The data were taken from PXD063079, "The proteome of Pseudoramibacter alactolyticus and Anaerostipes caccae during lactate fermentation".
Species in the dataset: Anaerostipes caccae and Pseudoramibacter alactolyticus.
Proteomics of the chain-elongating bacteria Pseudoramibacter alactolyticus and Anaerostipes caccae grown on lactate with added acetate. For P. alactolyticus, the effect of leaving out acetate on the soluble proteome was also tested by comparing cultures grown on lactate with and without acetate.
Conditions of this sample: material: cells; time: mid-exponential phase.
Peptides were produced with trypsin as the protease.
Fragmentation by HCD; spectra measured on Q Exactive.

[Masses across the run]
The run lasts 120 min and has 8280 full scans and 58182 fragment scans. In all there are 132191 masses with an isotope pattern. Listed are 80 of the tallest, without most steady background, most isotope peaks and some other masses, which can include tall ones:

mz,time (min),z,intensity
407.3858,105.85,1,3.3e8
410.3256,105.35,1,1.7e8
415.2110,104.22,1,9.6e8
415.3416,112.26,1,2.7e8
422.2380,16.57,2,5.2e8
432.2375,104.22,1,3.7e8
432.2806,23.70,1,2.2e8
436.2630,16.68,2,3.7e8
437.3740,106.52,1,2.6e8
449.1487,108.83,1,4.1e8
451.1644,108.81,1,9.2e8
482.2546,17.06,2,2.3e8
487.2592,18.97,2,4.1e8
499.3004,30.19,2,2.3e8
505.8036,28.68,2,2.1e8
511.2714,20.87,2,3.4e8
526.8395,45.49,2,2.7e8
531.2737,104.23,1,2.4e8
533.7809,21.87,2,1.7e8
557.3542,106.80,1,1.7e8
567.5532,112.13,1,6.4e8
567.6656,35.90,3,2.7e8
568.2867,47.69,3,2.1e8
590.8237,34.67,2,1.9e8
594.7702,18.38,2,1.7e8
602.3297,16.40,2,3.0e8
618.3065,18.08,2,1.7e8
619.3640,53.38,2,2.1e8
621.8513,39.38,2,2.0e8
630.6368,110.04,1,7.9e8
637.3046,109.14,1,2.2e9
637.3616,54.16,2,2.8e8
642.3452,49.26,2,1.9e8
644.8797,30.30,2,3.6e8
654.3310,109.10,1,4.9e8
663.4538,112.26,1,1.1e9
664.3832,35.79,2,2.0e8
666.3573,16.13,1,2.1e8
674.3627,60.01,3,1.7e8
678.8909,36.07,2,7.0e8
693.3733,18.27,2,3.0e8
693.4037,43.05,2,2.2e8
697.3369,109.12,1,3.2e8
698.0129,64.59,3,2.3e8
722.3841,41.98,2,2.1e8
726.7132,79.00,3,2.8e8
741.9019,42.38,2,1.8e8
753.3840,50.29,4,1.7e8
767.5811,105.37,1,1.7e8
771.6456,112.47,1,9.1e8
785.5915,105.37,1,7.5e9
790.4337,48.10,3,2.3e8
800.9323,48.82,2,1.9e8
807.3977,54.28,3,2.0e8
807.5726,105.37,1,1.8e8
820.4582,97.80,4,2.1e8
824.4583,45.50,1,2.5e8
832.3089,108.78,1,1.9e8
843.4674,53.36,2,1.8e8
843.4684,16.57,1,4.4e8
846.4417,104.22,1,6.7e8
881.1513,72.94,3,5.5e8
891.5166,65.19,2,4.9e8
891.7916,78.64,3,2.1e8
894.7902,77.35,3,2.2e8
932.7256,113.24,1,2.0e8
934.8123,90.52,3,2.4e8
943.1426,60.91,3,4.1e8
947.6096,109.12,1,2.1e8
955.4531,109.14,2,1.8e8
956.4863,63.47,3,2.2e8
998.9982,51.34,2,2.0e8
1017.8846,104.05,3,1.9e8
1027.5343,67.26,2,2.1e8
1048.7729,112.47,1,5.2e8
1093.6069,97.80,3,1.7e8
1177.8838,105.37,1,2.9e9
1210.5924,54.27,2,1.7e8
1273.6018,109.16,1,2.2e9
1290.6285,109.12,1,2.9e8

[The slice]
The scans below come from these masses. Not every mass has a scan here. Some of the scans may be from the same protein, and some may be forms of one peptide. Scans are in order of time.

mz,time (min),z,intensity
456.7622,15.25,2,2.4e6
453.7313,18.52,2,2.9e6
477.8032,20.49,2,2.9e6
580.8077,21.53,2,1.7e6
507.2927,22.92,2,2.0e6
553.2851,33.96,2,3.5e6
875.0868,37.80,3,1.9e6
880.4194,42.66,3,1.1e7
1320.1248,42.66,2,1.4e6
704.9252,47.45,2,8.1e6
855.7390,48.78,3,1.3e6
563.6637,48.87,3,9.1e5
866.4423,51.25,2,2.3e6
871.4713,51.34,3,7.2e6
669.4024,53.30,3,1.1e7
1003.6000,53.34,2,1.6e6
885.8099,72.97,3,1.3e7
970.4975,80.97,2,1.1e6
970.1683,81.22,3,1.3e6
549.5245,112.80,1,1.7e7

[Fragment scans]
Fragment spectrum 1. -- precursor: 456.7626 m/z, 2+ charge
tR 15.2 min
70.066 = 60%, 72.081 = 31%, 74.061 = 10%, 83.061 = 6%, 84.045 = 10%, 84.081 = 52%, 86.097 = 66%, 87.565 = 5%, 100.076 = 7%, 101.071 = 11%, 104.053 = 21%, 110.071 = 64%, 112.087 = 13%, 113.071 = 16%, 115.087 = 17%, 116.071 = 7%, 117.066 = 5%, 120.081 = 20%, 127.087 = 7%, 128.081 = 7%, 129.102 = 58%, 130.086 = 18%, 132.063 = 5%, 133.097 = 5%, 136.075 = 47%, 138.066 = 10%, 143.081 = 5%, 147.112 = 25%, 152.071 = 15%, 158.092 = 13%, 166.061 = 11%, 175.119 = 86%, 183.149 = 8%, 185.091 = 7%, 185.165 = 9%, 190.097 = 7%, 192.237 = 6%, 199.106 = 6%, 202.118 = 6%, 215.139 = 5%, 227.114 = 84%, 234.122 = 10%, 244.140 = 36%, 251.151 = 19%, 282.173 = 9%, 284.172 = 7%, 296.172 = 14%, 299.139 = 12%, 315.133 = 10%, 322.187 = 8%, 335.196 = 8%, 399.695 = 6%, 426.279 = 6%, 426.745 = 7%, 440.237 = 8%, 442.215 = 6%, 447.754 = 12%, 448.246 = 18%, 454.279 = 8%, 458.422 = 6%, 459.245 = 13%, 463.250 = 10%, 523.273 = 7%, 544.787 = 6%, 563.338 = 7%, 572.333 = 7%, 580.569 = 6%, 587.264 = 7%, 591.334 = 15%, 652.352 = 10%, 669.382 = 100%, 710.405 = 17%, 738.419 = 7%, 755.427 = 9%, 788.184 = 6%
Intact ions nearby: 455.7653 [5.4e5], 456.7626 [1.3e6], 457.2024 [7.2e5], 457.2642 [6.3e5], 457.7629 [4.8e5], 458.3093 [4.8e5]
Putative peptide: SRPIHFR (prob. 0.95)
Protein: Pantothenate synthetase (panC, E6MED7)
Identified fragments:
m/z 175.119: y1
m/z 322.187: y2
m/z 459.245: y3
m/z 572.333: y4
m/z 669.382: y5
m/z 335.196: y5 2+
m/z 244.140: b2
m/z 454.279: b4
m/z 591.334: b5
m/z 296.172: b5 2+
m/z 158.092: y1-NH3
m/z 442.215: y3-NH3
m/z 652.352: y5-NH3
m/z 227.114: b2-NH3
m/z 426.279: a4
m/z 563.338: a5
m/z 447.754: precursor-H2O 2+
m/z 448.246: precursor-NH3 2+
m/z 251.151: internal-IH
m/z 70.066: imm P
m/z 86.097: imm L/I
m/z 110.071: imm H
m/z 112.087: imm R-NH3
m/z 120.081: imm F

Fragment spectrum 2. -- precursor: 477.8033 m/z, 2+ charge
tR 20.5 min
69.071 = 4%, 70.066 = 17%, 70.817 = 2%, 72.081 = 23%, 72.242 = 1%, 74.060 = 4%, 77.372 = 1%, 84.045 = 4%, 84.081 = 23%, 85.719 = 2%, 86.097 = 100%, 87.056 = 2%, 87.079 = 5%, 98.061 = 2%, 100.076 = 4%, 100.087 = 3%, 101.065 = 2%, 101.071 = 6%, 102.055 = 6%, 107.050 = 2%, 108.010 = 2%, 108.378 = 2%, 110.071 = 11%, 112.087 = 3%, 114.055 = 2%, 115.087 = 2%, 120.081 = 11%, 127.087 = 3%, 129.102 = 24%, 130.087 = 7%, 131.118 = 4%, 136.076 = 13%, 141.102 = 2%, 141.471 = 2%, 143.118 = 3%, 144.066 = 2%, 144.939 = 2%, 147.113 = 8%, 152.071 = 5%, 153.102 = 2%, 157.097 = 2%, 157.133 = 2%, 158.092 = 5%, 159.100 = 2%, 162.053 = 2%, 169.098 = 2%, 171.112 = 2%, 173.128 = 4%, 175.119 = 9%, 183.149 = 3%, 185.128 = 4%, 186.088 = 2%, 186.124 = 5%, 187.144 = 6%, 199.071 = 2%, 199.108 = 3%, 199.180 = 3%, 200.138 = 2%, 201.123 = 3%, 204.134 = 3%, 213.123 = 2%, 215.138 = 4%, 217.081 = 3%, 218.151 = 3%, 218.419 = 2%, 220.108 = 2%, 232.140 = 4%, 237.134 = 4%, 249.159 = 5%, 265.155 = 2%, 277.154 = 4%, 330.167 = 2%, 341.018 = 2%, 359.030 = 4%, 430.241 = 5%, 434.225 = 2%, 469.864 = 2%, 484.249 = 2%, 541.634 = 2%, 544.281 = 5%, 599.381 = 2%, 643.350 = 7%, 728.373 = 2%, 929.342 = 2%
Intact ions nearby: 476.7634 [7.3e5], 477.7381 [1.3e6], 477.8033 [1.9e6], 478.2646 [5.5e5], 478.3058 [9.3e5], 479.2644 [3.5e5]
Putative peptide: unknown

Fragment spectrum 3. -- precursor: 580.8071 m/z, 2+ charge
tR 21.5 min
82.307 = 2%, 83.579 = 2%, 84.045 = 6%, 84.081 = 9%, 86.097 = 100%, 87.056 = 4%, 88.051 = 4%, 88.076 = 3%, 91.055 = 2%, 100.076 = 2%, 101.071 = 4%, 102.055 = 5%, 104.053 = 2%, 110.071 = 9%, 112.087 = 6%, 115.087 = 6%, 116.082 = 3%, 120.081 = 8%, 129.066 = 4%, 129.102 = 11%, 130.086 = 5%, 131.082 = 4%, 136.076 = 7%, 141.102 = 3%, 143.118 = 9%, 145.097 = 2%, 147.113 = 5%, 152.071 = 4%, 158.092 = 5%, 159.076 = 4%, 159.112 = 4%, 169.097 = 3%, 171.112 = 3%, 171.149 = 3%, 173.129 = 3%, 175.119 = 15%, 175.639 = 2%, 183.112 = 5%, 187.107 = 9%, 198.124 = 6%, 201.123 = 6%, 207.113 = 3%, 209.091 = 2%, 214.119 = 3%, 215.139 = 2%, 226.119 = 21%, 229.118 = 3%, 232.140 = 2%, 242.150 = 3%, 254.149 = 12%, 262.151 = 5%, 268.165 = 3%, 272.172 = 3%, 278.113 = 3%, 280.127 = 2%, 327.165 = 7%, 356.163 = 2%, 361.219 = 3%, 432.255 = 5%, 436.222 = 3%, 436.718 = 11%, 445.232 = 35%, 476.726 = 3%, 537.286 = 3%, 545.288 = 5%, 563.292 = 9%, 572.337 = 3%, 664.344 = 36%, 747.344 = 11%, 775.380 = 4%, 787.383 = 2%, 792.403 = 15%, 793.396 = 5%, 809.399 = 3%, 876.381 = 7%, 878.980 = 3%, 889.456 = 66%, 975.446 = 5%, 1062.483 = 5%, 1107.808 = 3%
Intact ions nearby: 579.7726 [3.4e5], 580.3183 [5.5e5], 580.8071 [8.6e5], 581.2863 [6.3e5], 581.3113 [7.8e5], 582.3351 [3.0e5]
Putative peptide: ASIPQTMAVSR (prob. 0.99)
Protein: Uncharacterized protein (HMP0721_0545, E6MEW2)
Identified fragments:
m/z 175.119: y1
m/z 262.151: y2
m/z 361.219: y3
m/z 432.255: y4
m/z 563.292: y5
m/z 664.344: y6
m/z 792.403: y7
m/z 889.456: y8
m/z 445.232: y8 2+
m/z 545.288: y10 2+
m/z 159.076: b2
m/z 158.092: y1-NH3
m/z 775.380: y7-NH3
m/z 436.222: y8-H2O 2+
m/z 436.718: y8-NH3 2+
m/z 254.149: b3-H2O
m/z 131.082: a2
m/z 143.118: internal-AV-CO
m/z 159.112: internal-VS-CO
m/z 169.097: internal-VS-H2O
m/z 171.112: internal-AV
m/z 173.129: internal-SI-CO
m/z 183.112: internal-SI-H2O
m/z 187.107: internal-VS
m/z 198.124: internal-PQ-CO
m/z 201.123: internal-SI
m/z 226.119: internal-PQ
m/z 327.165: internal-PQT
m/z 84.045: imm Q-NH3
m/z 86.097: imm L/I
m/z 101.071: imm Q
m/z 104.053: imm M
m/z 112.087: imm R-NH3

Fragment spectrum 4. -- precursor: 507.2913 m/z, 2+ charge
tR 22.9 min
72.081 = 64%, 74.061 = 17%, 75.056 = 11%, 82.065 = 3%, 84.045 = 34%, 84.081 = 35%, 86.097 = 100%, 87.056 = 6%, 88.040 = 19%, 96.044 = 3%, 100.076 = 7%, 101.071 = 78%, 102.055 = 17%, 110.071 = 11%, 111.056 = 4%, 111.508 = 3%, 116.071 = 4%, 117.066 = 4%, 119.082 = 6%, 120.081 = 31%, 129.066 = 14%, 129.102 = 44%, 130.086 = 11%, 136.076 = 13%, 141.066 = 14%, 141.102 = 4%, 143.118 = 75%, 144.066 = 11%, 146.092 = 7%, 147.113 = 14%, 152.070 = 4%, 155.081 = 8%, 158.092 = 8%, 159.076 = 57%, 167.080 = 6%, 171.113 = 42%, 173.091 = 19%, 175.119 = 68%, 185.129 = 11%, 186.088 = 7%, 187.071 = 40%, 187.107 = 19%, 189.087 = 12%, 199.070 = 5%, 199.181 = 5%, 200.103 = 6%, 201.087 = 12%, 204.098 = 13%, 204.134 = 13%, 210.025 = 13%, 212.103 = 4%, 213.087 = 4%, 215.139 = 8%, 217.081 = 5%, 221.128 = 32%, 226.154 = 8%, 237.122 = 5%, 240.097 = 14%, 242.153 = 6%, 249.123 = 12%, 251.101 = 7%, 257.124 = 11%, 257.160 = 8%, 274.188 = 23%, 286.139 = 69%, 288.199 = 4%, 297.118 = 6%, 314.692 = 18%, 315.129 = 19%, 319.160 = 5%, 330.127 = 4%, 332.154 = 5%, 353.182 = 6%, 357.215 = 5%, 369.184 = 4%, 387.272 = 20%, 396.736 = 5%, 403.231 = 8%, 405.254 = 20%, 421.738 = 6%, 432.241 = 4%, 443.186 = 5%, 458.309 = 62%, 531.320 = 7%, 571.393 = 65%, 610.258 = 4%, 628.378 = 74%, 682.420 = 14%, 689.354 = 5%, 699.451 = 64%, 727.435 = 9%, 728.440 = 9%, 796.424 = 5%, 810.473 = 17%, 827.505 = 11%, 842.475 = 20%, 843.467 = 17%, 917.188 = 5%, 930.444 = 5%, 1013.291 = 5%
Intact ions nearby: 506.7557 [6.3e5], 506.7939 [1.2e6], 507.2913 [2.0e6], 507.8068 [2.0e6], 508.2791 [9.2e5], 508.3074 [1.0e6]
Putative peptide: DAQQLAIVR (prob. 0.99)
Protein: Pantothenate synthetase (panC, E6MED7)
Identified fragments:
m/z 175.119: y1
m/z 274.188: y2
m/z 387.272: y3
m/z 458.309: y4
m/z 571.393: y5
m/z 699.451: y6
m/z 827.505: y7
m/z 187.071: b2
m/z 315.129: b3
m/z 443.186: b4
m/z 158.092: y1-NH3
m/z 257.160: y2-NH3
m/z 682.420: y6-NH3
m/z 297.118: b3-H2O
m/z 88.040: a1
m/z 159.076: a2
m/z 72.081: imm V
m/z 84.045: imm Q-NH3
m/z 86.097: imm L/I
m/z 101.071: imm Q

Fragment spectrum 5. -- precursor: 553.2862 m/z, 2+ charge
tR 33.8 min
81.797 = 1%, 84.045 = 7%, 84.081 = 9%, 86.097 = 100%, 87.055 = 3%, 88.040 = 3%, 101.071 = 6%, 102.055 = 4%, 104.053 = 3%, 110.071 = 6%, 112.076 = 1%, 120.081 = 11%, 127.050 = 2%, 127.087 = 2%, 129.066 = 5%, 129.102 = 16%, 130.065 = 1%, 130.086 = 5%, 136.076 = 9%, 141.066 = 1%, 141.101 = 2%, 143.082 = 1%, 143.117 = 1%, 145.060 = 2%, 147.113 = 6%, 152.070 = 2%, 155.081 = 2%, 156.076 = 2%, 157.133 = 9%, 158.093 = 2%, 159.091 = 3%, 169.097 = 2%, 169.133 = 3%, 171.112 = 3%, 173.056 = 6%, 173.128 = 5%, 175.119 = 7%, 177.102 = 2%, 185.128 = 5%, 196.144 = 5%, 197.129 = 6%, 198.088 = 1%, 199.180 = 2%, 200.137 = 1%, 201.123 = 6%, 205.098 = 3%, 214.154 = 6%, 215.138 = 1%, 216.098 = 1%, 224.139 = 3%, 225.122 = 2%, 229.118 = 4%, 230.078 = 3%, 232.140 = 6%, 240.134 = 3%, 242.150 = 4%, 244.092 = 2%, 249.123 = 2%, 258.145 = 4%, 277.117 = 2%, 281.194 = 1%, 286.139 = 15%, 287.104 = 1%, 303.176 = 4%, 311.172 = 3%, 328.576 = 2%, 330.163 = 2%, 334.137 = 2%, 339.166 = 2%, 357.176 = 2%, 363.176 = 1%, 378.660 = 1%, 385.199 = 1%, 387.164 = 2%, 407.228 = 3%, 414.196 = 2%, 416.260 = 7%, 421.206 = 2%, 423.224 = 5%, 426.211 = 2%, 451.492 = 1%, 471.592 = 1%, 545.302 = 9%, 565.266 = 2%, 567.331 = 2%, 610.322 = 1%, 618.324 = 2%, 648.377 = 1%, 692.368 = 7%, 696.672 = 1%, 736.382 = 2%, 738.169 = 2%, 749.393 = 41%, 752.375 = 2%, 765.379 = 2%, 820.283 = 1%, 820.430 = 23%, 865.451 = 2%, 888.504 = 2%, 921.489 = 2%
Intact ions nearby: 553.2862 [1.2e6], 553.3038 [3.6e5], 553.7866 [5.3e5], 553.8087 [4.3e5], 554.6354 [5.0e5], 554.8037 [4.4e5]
Putative peptide: GDLAGFELAGR (prob. 0.99)
Protein: 4-phosphoerythronate dehydrogenase (pdxB, E6MDT0)
Identified fragments:
m/z 175.119: y1
m/z 232.140: y2
m/z 303.176: y3
m/z 416.260: y4
m/z 545.302: y5
m/z 692.368: y6
m/z 749.393: y7
m/z 820.430: y8
m/z 173.056: b2
m/z 286.139: b3
m/z 357.176: b4
m/z 414.196: b5
m/z 158.093: y1-NH3
m/z 339.166: b4-H2O
m/z 145.060: a2
m/z 258.145: a3
m/z 101.071: internal-AG-CO
m/z 129.066: internal-AG
m/z 157.133: internal-LA-CO
m/z 177.102: internal-GF-CO
m/z 185.128: internal-LA
m/z 201.123: internal-DL-CO
m/z 205.098: internal-GF
m/z 229.118: internal-DL
m/z 242.150: internal-LAG
m/z 249.123: internal-FE-CO
m/z 277.117: internal-FE
m/z 334.137: internal-GFE
m/z 84.045: imm E-H2O
m/z 86.097: imm L/I
m/z 88.040: imm D
m/z 102.055: imm E
m/z 120.081: imm F

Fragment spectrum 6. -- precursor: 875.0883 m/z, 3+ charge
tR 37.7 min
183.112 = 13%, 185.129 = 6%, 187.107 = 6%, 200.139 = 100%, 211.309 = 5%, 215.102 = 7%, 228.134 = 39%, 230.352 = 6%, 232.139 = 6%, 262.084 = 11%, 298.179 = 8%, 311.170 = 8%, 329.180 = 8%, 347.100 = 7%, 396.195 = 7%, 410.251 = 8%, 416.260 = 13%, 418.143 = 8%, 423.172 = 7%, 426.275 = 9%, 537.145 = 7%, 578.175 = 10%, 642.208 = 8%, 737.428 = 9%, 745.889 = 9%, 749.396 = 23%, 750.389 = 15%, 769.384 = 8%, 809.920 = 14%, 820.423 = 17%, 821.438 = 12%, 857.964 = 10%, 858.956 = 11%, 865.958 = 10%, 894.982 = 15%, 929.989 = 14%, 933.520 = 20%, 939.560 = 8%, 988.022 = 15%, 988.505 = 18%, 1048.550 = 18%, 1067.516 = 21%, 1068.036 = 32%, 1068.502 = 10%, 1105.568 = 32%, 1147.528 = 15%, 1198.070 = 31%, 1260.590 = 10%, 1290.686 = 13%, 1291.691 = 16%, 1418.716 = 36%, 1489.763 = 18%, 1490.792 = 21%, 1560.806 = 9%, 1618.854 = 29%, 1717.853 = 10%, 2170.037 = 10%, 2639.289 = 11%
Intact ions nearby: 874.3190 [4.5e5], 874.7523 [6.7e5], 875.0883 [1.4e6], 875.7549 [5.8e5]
Putative peptide: NITC[+57.0215]C[+57.0215]DAAVQAGAGKGDLAGFELAGR selected as M+1 (prob. 0.99)
Protein: 4-phosphoerythronate dehydrogenase (pdxB, E6MDT0)
Identified fragments:
m/z 232.139: y2
m/z 416.260: y4
m/z 749.396: y7
m/z 820.423: y8
m/z 933.520: y9
m/z 1048.550: y10
m/z 1105.568: y11
m/z 1290.686: y13
m/z 1418.716: y15
m/z 1489.763: y16
m/z 858.956: y18 2+
m/z 929.989: y20 2+
m/z 1067.516: y22 2+
m/z 1147.528: y23 2+
m/z 1198.070: y24 2+
m/z 228.134: b2
m/z 329.180: b3
m/z 311.170: b3-H2O
m/z 200.139: a2
m/z 185.129: internal-LA
m/z 262.084: internal-TC[+57.0215]
m/z 347.100: internal-C[+57.0215]DA
m/z 537.145: internal-TC[+57.0215]C[+57.0215]D
m/z 1291.691: y13 iso1

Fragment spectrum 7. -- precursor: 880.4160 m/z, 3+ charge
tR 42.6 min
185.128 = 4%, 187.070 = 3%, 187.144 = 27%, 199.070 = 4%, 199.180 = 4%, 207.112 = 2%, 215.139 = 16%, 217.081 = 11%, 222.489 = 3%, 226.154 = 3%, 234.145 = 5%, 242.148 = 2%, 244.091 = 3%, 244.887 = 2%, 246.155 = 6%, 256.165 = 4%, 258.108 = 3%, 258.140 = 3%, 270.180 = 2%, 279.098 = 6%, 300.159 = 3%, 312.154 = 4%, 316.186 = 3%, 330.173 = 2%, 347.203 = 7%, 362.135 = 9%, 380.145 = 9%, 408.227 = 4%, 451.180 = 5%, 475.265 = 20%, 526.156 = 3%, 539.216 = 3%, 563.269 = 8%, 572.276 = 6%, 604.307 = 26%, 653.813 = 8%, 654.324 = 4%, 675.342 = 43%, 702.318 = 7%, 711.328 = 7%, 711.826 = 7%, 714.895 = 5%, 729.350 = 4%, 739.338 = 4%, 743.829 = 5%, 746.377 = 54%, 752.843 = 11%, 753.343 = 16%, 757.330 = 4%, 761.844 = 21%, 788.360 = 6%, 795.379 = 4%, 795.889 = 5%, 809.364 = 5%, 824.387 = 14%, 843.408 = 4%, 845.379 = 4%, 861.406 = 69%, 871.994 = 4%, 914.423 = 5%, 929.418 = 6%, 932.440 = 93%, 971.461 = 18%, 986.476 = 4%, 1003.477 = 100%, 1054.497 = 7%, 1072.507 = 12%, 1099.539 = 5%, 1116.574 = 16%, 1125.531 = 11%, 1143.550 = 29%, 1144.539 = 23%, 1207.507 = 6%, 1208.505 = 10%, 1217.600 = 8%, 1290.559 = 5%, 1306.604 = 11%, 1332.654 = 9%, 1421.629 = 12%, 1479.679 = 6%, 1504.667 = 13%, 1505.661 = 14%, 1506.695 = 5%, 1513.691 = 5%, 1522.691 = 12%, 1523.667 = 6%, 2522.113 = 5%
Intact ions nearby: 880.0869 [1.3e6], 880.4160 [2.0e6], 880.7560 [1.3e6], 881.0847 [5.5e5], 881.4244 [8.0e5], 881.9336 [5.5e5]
Putative peptide: TLTDQGHAFTAYDTLAADAAEQTAR selected as M+1 (prob. 0.99)
Protein: 4-phosphoerythronate dehydrogenase (pdxB, E6MDT0)
Identified fragments:
m/z 246.155: y2
m/z 347.203: y3
m/z 475.265: y4
m/z 604.307: y5
m/z 675.342: y6
m/z 746.377: y7
m/z 861.406: y8
m/z 932.440: y9
m/z 1003.477: y10
m/z 1116.574: y11
m/z 1217.600: y12
m/z 1332.654: y13
m/z 215.139: b2
m/z 316.186: b3
m/z 753.343: b7
m/z 824.387: b8
m/z 971.461: b9
m/z 1072.507: b10
m/z 1143.550: b11
m/z 572.276: b11 2+
m/z 1306.604: b12
m/z 653.813: b12 2+
m/z 1421.629: b13
m/z 711.328: b13 2+
m/z 1522.691: b14
m/z 761.844: b14 2+
m/z 330.173: y3-NH3
m/z 729.350: y7-NH3
m/z 843.408: y8-H2O
m/z 914.423: y9-H2O
m/z 1099.539: y11-NH3
m/z 739.338: y14-H2O 2+
m/z 1054.497: b10-H2O
m/z 1125.531: b11-H2O
m/z 563.269: b11-H2O 2+
m/z 702.318: b13-H2O 2+
m/z 1504.667: b14-H2O
m/z 1505.661: b14-NH3
m/z 752.843: b14-H2O 2+
m/z 845.379: b16-NH3 2+
m/z 187.144: a2
m/z 185.128: internal-LA
m/z 187.070: internal-AD
m/z 199.070: internal-TD-H2O
m/z 217.081: internal-TD
m/z 244.091: internal-DQ
m/z 256.165: internal-LAA
m/z 258.108: internal-EQ
m/z 279.098: internal-YD
m/z 362.135: internal-YDT-H2O
m/z 380.145: internal-YDT
m/z 451.180: internal-TAYD
m/z 711.826: b13 2+ iso1

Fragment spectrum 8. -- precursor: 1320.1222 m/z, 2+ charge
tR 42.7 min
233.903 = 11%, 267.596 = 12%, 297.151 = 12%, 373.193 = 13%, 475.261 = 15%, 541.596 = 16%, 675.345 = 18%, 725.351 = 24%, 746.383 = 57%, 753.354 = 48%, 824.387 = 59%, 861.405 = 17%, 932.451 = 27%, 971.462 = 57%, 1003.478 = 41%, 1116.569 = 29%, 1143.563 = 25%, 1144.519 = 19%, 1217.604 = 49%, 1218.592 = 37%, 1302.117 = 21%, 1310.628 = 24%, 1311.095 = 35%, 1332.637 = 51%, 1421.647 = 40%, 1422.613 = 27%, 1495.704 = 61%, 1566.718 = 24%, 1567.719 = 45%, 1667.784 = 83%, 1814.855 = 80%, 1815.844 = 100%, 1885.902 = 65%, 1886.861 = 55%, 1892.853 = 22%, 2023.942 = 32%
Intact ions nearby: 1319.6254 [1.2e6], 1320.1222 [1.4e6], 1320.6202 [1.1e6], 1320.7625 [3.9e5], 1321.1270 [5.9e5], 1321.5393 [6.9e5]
Putative peptide: TLTDQGHAFTAYDTLAADAAEQTAR selected as M+1 (prob. 0.99)
Protein: 4-phosphoerythronate dehydrogenase (pdxB, E6MDT0)
Identified fragments:
m/z 475.261: y4
m/z 675.345: y6
m/z 746.383: y7
m/z 861.405: y8
m/z 932.451: y9
m/z 1003.478: y10
m/z 1116.569: y11
m/z 1217.604: y12
m/z 1332.637: y13
m/z 1495.704: y14
m/z 1566.718: y15
m/z 1667.784: y16
m/z 1814.855: y17
m/z 1885.902: y18
m/z 753.354: b7
m/z 824.387: b8
m/z 971.462: b9
m/z 1143.563: b11
m/z 1421.647: b13
m/z 1892.853: b18
m/z 1310.628: precursor-H2O 2+
m/z 1311.095: precursor-NH3 2+
m/z 1567.719: y15 iso1
m/z 1815.844: y17 iso1

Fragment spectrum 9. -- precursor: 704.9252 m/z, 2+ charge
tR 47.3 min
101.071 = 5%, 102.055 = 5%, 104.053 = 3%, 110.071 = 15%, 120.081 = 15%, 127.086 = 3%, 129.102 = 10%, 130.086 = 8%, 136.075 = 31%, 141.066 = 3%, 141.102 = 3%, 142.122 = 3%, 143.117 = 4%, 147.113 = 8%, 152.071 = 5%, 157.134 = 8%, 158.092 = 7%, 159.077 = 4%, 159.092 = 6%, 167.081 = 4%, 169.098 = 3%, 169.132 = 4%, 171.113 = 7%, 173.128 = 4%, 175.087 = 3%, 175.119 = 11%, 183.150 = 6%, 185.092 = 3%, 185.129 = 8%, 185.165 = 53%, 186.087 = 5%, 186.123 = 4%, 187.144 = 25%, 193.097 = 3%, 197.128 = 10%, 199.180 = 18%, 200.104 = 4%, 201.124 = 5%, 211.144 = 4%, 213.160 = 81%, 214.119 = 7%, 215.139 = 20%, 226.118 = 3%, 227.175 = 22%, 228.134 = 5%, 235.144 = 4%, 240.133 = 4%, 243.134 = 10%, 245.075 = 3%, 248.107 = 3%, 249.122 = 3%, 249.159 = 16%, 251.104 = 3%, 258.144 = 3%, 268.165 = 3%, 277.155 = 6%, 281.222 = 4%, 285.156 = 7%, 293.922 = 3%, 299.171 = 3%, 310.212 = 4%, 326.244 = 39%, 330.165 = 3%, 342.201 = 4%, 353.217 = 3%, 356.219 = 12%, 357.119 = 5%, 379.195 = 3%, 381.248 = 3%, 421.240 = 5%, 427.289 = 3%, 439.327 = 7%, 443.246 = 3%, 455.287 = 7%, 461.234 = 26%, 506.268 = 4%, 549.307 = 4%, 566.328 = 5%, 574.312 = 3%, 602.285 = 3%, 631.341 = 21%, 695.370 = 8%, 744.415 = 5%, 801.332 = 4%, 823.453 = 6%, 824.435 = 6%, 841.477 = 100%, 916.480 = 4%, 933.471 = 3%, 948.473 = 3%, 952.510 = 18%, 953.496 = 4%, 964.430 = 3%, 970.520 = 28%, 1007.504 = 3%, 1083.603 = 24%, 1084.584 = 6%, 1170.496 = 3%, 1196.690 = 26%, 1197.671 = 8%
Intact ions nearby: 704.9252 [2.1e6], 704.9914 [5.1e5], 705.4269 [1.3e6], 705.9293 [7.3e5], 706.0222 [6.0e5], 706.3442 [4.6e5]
Putative peptide: IVLLEPLGIGQEK (prob. 0.99)
Protein: 4-phosphoerythronate dehydrogenase (pdxB, E6MDT0)
Identified fragments:
m/z 147.113: y1
m/z 461.234: y4
m/z 631.341: y6
m/z 841.477: y8
m/z 421.240: y8 2+
m/z 970.520: y9
m/z 1083.603: y10
m/z 1196.690: y11
m/z 213.160: b2
m/z 326.244: b3
m/z 439.327: b4
m/z 129.102: y1-H2O
m/z 130.086: y1-NH3
m/z 258.144: y2-H2O
m/z 952.510: y9-H2O
m/z 953.496: y9-NH3
m/z 185.165: a2
m/z 143.117: internal-LG-CO
m/z 158.092: internal-GQ-CO
m/z 171.113: internal-LG
m/z 183.150: internal-PL-CO
m/z 186.087: internal-GQ
m/z 199.180: internal-LL-CO
m/z 211.144: internal-PL
m/z 215.139: internal-LE-CO
m/z 227.175: internal-LL
m/z 228.134: internal-GIG
m/z 243.134: internal-LE
m/z 268.165: internal-PLG
m/z 299.171: internal-IGQ
m/z 356.219: internal-LLE
m/z 381.248: internal-PLGI
m/z 455.287: internal-VLLE
m/z 566.328: internal-PLGIGQ
m/z 101.071: imm Q
m/z 102.055: imm E

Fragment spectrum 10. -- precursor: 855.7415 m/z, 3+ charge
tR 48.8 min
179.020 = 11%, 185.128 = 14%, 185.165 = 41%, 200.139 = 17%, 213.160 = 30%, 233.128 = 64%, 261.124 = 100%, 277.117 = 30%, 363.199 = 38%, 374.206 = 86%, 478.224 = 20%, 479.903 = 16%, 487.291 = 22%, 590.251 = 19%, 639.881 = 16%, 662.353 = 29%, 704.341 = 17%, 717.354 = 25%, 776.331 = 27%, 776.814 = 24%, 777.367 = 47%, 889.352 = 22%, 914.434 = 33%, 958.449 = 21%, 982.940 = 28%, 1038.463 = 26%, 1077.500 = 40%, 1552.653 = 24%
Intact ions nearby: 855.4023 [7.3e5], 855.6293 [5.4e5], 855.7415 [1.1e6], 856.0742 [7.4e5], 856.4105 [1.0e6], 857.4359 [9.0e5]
Putative peptide: LVPYLLAENPDM[+15.9949]DYHDALDTSR selected as M+1 (prob. 0.70); else LVPYLLAENP[+15.9949]DMDYHDALDTSR selected as M+1 (prob. 0.10); else LVP[+15.9949]YLLAENPDMDYHDALDTSR selected as M+1 (prob. 0.05)
Same sequence; the site is what is uncertain.
Protein: DUF975 family protein (HMP0721_0135, E6MDQ3)
Identified fragments (best match):
m/z 363.199: y3
m/z 478.224: y4
m/z 662.353: y6
m/z 777.367: y7
m/z 914.434: y8
m/z 1077.500: y9
m/z 776.331: y13 2+
m/z 213.160: b2
m/z 889.352: y15-NH3 2+
m/z 185.165: a2
m/z 374.206: internal-PYL
m/z 487.291: internal-PYLL

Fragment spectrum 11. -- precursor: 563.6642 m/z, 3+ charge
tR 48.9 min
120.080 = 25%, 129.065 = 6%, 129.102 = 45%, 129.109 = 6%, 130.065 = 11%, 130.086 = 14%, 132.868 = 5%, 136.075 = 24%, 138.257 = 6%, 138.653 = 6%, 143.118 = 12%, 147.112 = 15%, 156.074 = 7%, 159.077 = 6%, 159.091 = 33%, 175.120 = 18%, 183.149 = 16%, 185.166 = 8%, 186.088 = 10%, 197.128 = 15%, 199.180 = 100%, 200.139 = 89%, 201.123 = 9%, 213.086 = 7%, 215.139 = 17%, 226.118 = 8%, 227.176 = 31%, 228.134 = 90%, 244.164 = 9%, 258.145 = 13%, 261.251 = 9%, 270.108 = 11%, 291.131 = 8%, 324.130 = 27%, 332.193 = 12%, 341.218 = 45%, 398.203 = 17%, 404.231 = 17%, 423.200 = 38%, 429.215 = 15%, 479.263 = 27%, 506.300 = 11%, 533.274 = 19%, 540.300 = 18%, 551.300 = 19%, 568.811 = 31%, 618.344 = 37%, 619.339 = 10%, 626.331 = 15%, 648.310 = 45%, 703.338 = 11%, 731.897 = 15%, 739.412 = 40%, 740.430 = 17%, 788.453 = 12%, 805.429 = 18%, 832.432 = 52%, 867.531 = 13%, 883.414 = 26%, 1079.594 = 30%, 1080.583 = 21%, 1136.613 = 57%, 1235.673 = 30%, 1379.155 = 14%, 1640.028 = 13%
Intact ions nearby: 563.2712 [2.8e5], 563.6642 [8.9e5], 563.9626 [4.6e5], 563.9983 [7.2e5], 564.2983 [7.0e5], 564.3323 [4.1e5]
Putative peptide: LLNIVGPDKIFFGQK (prob. 0.99)
Protein: Pantothenate synthetase (panC, E6MED7)
Identified fragments:
m/z 147.112: y1
m/z 332.193: y3
m/z 479.263: y4
m/z 626.331: y5
m/z 739.412: y6
m/z 1079.594: y9
m/z 540.300: y9 2+
m/z 1136.613: y10
m/z 568.811: y10 2+
m/z 1235.673: y11
m/z 618.344: y11 2+
m/z 731.897: y13 2+
m/z 788.453: y14 2+
m/z 227.176: b2
m/z 341.218: b3
m/z 129.102: y1-H2O
m/z 130.086: y1-NH3
m/z 258.145: y2-NH3
m/z 199.180: a2
m/z 270.108: internal-GPD
m/z 398.203: internal-GPDK
m/z 120.080: imm F

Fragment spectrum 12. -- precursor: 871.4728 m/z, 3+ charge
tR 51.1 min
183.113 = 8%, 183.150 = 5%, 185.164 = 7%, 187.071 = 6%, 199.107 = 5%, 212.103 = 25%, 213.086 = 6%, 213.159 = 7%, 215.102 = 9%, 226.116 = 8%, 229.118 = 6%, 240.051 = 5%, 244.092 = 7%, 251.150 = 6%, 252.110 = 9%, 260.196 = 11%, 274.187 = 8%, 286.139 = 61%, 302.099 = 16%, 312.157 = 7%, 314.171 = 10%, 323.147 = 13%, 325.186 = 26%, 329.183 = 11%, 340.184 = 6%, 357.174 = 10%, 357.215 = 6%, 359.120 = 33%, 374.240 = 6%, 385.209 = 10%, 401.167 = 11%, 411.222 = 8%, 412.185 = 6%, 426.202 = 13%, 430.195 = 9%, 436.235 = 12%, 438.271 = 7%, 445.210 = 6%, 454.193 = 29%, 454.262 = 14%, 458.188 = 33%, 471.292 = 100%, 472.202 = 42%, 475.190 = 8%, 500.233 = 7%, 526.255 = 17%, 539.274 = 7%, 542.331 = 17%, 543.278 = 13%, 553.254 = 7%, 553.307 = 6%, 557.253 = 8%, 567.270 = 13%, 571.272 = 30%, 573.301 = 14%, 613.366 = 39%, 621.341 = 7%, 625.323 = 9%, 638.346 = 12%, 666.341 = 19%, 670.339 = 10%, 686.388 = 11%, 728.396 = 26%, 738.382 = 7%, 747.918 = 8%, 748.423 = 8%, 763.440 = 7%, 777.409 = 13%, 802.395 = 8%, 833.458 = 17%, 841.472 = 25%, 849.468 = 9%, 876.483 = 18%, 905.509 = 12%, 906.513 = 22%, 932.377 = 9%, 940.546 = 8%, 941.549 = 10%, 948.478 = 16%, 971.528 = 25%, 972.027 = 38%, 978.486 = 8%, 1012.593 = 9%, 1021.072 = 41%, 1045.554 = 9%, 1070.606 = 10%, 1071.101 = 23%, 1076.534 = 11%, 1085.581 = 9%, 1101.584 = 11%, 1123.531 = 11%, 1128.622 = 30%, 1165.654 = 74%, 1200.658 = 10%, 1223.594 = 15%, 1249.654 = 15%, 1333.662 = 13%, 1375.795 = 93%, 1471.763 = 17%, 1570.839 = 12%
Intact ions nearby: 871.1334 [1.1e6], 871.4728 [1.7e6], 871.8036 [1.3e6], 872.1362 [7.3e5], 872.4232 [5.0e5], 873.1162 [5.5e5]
Putative peptide: IGDADVVMIANHPLPGAVIDAAPNLK selected as M+1 (prob. 0.99)
Protein: 4-phosphoerythronate dehydrogenase (pdxB, E6MDT0)
Identified fragments:
m/z 260.196: y2
m/z 374.240: y3
m/z 471.292: y4
m/z 542.331: y5
m/z 613.366: y6
m/z 728.396: y7
m/z 841.472: y8
m/z 940.546: y9
m/z 1165.654: y12
m/z 1375.795: y14
m/z 849.468: y17 2+
m/z 971.528: y19 2+
m/z 1021.072: y20 2+
m/z 1070.606: y21 2+
m/z 1249.654: y25 2+
m/z 286.139: b3
m/z 357.174: b4
m/z 472.202: b5
m/z 571.272: b6
m/z 670.339: b7
m/z 1333.662: b13
m/z 357.215: y3-NH3
m/z 454.262: y4-NH3
m/z 747.918: y15-H2O 2+
m/z 748.423: y15-NH3 2+
m/z 454.193: b5-H2O
m/z 553.254: b6-H2O
m/z 329.183: a4
m/z 543.278: a6
m/z 185.164: internal-VI-CO
m/z 187.071: internal-DA
m/z 212.103: internal-PN
m/z 213.159: internal-VI
m/z 215.102: internal-DV
m/z 226.116: internal-PGA
m/z 229.118: internal-ID
m/z 244.092: internal-GDA
m/z 252.110: internal-NH
m/z 302.099: internal-DAD
m/z 314.171: internal-DVV
m/z 323.147: internal-ANH
m/z 325.186: internal-PNL
m/z 359.120: internal-GDAD
m/z 385.209: internal-ADVV
m/z 401.167: internal-DADV
m/z 438.271: internal-PGAVI
m/z 445.210: internal-DVVM
m/z 941.549: y9 iso1
m/z 972.027: y19 2+ iso1
m/z 1071.101: y21 2+ iso1

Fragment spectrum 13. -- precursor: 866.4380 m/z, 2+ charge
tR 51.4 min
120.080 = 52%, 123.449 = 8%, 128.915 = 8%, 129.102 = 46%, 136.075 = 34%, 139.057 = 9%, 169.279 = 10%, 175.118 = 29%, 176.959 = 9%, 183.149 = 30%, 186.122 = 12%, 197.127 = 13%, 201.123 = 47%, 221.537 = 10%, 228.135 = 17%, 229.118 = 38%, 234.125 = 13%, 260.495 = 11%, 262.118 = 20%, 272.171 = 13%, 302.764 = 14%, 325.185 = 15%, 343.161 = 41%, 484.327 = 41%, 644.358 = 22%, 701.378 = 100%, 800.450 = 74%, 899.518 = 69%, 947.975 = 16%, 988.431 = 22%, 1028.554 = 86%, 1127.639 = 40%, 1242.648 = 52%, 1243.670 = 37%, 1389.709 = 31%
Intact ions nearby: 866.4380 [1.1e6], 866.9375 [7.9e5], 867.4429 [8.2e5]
Putative peptide: DLNFDVEVVGC[+57.0215]PIVR (prob. 0.99)
Protein: Pantothenate synthetase (panC, E6MED7)
Identified fragments:
m/z 175.118: y1
m/z 484.327: y4
m/z 644.358: y5
m/z 701.378: y6
m/z 800.450: y7
m/z 899.518: y8
m/z 1028.554: y9
m/z 1127.639: y10
m/z 1242.648: y11
m/z 1389.709: y12
m/z 229.118: b2
m/z 343.161: b3
m/z 201.123: a2
m/z 228.135: internal-LN
m/z 234.125: internal-NF-CO
m/z 262.118: internal-NF
m/z 120.080: imm F

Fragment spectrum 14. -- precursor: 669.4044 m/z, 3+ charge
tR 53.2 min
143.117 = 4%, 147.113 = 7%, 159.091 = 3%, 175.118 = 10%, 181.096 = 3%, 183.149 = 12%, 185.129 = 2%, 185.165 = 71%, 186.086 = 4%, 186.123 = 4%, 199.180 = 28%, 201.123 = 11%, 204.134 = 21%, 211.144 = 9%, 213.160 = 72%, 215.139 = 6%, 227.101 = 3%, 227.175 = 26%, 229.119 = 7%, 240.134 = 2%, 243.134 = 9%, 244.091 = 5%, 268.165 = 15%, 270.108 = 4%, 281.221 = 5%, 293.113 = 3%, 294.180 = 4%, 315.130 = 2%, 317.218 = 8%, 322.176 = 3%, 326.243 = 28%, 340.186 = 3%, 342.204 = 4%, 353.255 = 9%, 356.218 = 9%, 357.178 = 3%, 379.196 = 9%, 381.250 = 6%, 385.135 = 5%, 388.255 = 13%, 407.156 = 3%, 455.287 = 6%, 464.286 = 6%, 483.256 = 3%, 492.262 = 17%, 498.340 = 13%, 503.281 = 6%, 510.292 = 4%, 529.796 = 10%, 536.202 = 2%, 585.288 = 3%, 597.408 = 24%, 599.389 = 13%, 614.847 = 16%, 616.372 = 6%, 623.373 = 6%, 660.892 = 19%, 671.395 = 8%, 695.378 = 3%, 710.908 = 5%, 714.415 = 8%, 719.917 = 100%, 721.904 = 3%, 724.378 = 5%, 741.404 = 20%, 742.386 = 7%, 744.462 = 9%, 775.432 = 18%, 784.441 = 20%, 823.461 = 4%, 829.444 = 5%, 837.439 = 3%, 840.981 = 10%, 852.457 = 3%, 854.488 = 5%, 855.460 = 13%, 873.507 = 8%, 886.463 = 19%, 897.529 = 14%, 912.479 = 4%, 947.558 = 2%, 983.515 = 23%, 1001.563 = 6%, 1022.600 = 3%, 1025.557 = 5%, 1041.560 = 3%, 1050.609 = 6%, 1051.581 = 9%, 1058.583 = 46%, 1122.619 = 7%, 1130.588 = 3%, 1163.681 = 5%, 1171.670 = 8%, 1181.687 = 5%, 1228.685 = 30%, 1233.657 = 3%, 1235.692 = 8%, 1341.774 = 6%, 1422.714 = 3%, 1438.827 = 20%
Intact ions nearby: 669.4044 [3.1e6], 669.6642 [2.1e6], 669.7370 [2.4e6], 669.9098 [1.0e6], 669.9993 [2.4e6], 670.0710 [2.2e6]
Relative to scan 9, the neutral mass is about 597.36 Da heavier. Recurring here: scan 9's b2, b3 and y1. Shifted by that mass, divided by the ion's charge: scan 9's y4 to 1058.583 (y10 here), y6 to 1228.685 (y12 here), y8 to 1438.827 (y14 here), y8 2+ to 719.917 (y14 2+ here).
Putative peptide: IVLLEPLGIGQEKLDALGK (prob. 0.99)
Protein: 4-phosphoerythronate dehydrogenase (pdxB, E6MDT0)
Identified fragments:
m/z 147.113: y1
m/z 204.134: y2
m/z 317.218: y3
m/z 388.255: y4
m/z 503.281: y5
m/z 616.372: y6
m/z 744.462: y7
m/z 873.507: y8
m/z 1001.563: y9
m/z 1058.583: y10
m/z 529.796: y10 2+
m/z 1171.670: y11
m/z 1228.685: y12
m/z 614.847: y12 2+
m/z 1341.774: y13
m/z 671.395: y13 2+
m/z 1438.827: y14
m/z 719.917: y14 2+
m/z 784.441: y15 2+
m/z 840.981: y16 2+
m/z 897.529: y17 2+
m/z 213.160: b2
m/z 326.243: b3
m/z 186.123: y2-H2O
m/z 1041.560: y10-NH3
m/z 710.908: y14-H2O 2+
m/z 775.432: y15-H2O 2+
m/z 185.165: a2
m/z 183.149: internal-PL-CO
m/z 185.129: internal-AL
m/z 186.086: internal-GQ
m/z 199.180: internal-LL-CO
m/z 201.123: internal-LD-CO
m/z 211.144: internal-PL
m/z 215.139: internal-LE-CO
m/z 227.101: internal-EP
m/z 227.175: internal-LL
m/z 229.119: internal-LD
m/z 243.134: internal-LE
m/z 268.165: internal-PLG
m/z 315.130: internal-GQE
m/z 322.176: internal-LEP-H2O
m/z 340.186: internal-LEP
m/z 356.218: internal-LLE
m/z 357.178: internal-DALG
m/z 381.250: internal-PLGI
m/z 455.287: internal-VLLE

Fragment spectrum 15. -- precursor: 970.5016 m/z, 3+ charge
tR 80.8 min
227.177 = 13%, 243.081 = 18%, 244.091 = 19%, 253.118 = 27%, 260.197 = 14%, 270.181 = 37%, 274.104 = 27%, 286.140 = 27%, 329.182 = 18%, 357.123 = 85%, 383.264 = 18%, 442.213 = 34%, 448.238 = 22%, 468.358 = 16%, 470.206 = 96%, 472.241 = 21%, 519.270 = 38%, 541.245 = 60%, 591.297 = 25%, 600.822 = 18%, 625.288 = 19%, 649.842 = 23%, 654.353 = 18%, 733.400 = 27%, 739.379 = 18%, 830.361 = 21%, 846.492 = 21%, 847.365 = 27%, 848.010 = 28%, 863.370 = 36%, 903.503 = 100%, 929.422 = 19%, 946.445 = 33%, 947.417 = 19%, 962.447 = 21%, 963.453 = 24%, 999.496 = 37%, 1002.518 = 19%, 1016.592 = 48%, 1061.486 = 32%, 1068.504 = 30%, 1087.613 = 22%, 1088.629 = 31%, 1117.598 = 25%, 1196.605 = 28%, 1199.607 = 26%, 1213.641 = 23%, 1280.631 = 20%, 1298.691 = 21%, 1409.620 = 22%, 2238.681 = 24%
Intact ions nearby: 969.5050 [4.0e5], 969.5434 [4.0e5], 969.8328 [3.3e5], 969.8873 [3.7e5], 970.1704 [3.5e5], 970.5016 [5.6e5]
Putative peptide: GIVIANTGGYC[+57.0215]DDAVAELAIGLTLAC[+57.0215]LR selected as M+3 (prob. 0.85)
Protein: 4-phosphoerythronate dehydrogenase (pdxB, E6MDT0)
Identified fragments:
m/z 448.238: y3
m/z 519.270: y4
m/z 733.400: y6
m/z 846.492: y7
m/z 903.503: y8
m/z 1016.592: y9
m/z 1087.613: y10
m/z 270.181: b3
m/z 383.264: b4
m/z 286.140: internal-DAV

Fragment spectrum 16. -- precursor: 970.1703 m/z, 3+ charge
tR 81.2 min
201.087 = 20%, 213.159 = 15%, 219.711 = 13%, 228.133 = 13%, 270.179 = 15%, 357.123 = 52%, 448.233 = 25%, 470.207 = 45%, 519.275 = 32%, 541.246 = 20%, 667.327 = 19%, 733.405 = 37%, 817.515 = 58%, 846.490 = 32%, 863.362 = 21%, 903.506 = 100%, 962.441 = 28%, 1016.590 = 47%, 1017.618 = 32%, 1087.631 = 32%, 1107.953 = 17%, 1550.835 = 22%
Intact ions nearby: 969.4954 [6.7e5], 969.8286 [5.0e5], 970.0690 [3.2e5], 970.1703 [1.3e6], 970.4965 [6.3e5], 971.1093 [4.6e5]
Putative peptide: GIVIANTGGYC[+57.0215]DDAVAELAIGLTLAC[+57.0215]LR selected as M+2 (prob. 0.85)
Protein: 4-phosphoerythronate dehydrogenase (pdxB, E6MDT0)
Identified fragments:
m/z 448.233: y3
m/z 519.275: y4
m/z 733.405: y6
m/z 846.490: y7
m/z 903.506: y8
m/z 1016.590: y9
m/z 1087.631: y10
m/z 270.179: b3
m/z 201.087: internal-AE
m/z 213.159: internal-IV

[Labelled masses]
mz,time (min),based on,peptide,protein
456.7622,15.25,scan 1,SRPIHFR,panC
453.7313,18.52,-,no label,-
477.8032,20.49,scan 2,no label,-
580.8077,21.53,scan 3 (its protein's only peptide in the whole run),ASIPQTMAVSR,Uncharacterized protein (E6MEW2) (rests on one peptide)
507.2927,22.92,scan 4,DAQQLAIVR,panC
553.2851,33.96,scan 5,GDLAGFELAGR,pdxB
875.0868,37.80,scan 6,NITC[+57.0215]C[+57.0215]DAAVQAGAGKGDLAGFELAGR selected as M+1,pdxB
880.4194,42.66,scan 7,TLTDQGHAFTAYDTLAADAAEQTAR selected as M+1,pdxB
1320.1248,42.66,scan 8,TLTDQGHAFTAYDTLAADAAEQTAR selected as M+1,pdxB
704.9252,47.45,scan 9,IVLLEPLGIGQEK,pdxB
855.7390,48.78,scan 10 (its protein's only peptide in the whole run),LVPYLLAENPDM[+15.9949]DYHDALDTSR selected as M+1 (site uncertain),DUF975 family protein (E6MDQ3) (rests on one peptide)
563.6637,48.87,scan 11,LLNIVGPDKIFFGQK,panC
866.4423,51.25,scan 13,DLNFDVEVVGC[+57.0215]PIVR,panC
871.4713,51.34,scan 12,IGDADVVMIANHPLPGAVIDAAPNLK selected as M+1,pdxB
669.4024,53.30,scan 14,IVLLEPLGIGQEKLDALGK,pdxB
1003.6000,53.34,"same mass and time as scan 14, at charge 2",IVLLEPLGIGQEKLDALGK,pdxB
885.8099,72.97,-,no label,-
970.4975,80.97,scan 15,GIVIANTGGYC[+57.0215]DDAVAELAIGLTLAC[+57.0215]LR selected as M+3,pdxB
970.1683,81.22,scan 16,GIVIANTGGYC[+57.0215]DDAVAELAIGLTLAC[+57.0215]LR selected as M+2,pdxB
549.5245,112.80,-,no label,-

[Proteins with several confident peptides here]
- Scans 1, 4, 11 and 13: 4 peptides of Pantothenate synthetase (panC, E6MED7). These scans cover residues 120-126, 135-158 and 163-177 of its 289 residues.
- Scans 5, 6, 7, 8, 9, 12, 14, 15 and 16: 7 peptides of 4-phosphoerythronate dehydrogenase (pdxB, E6MDT0). These scans cover residues 3-72 and 93-146 of its 316 residues.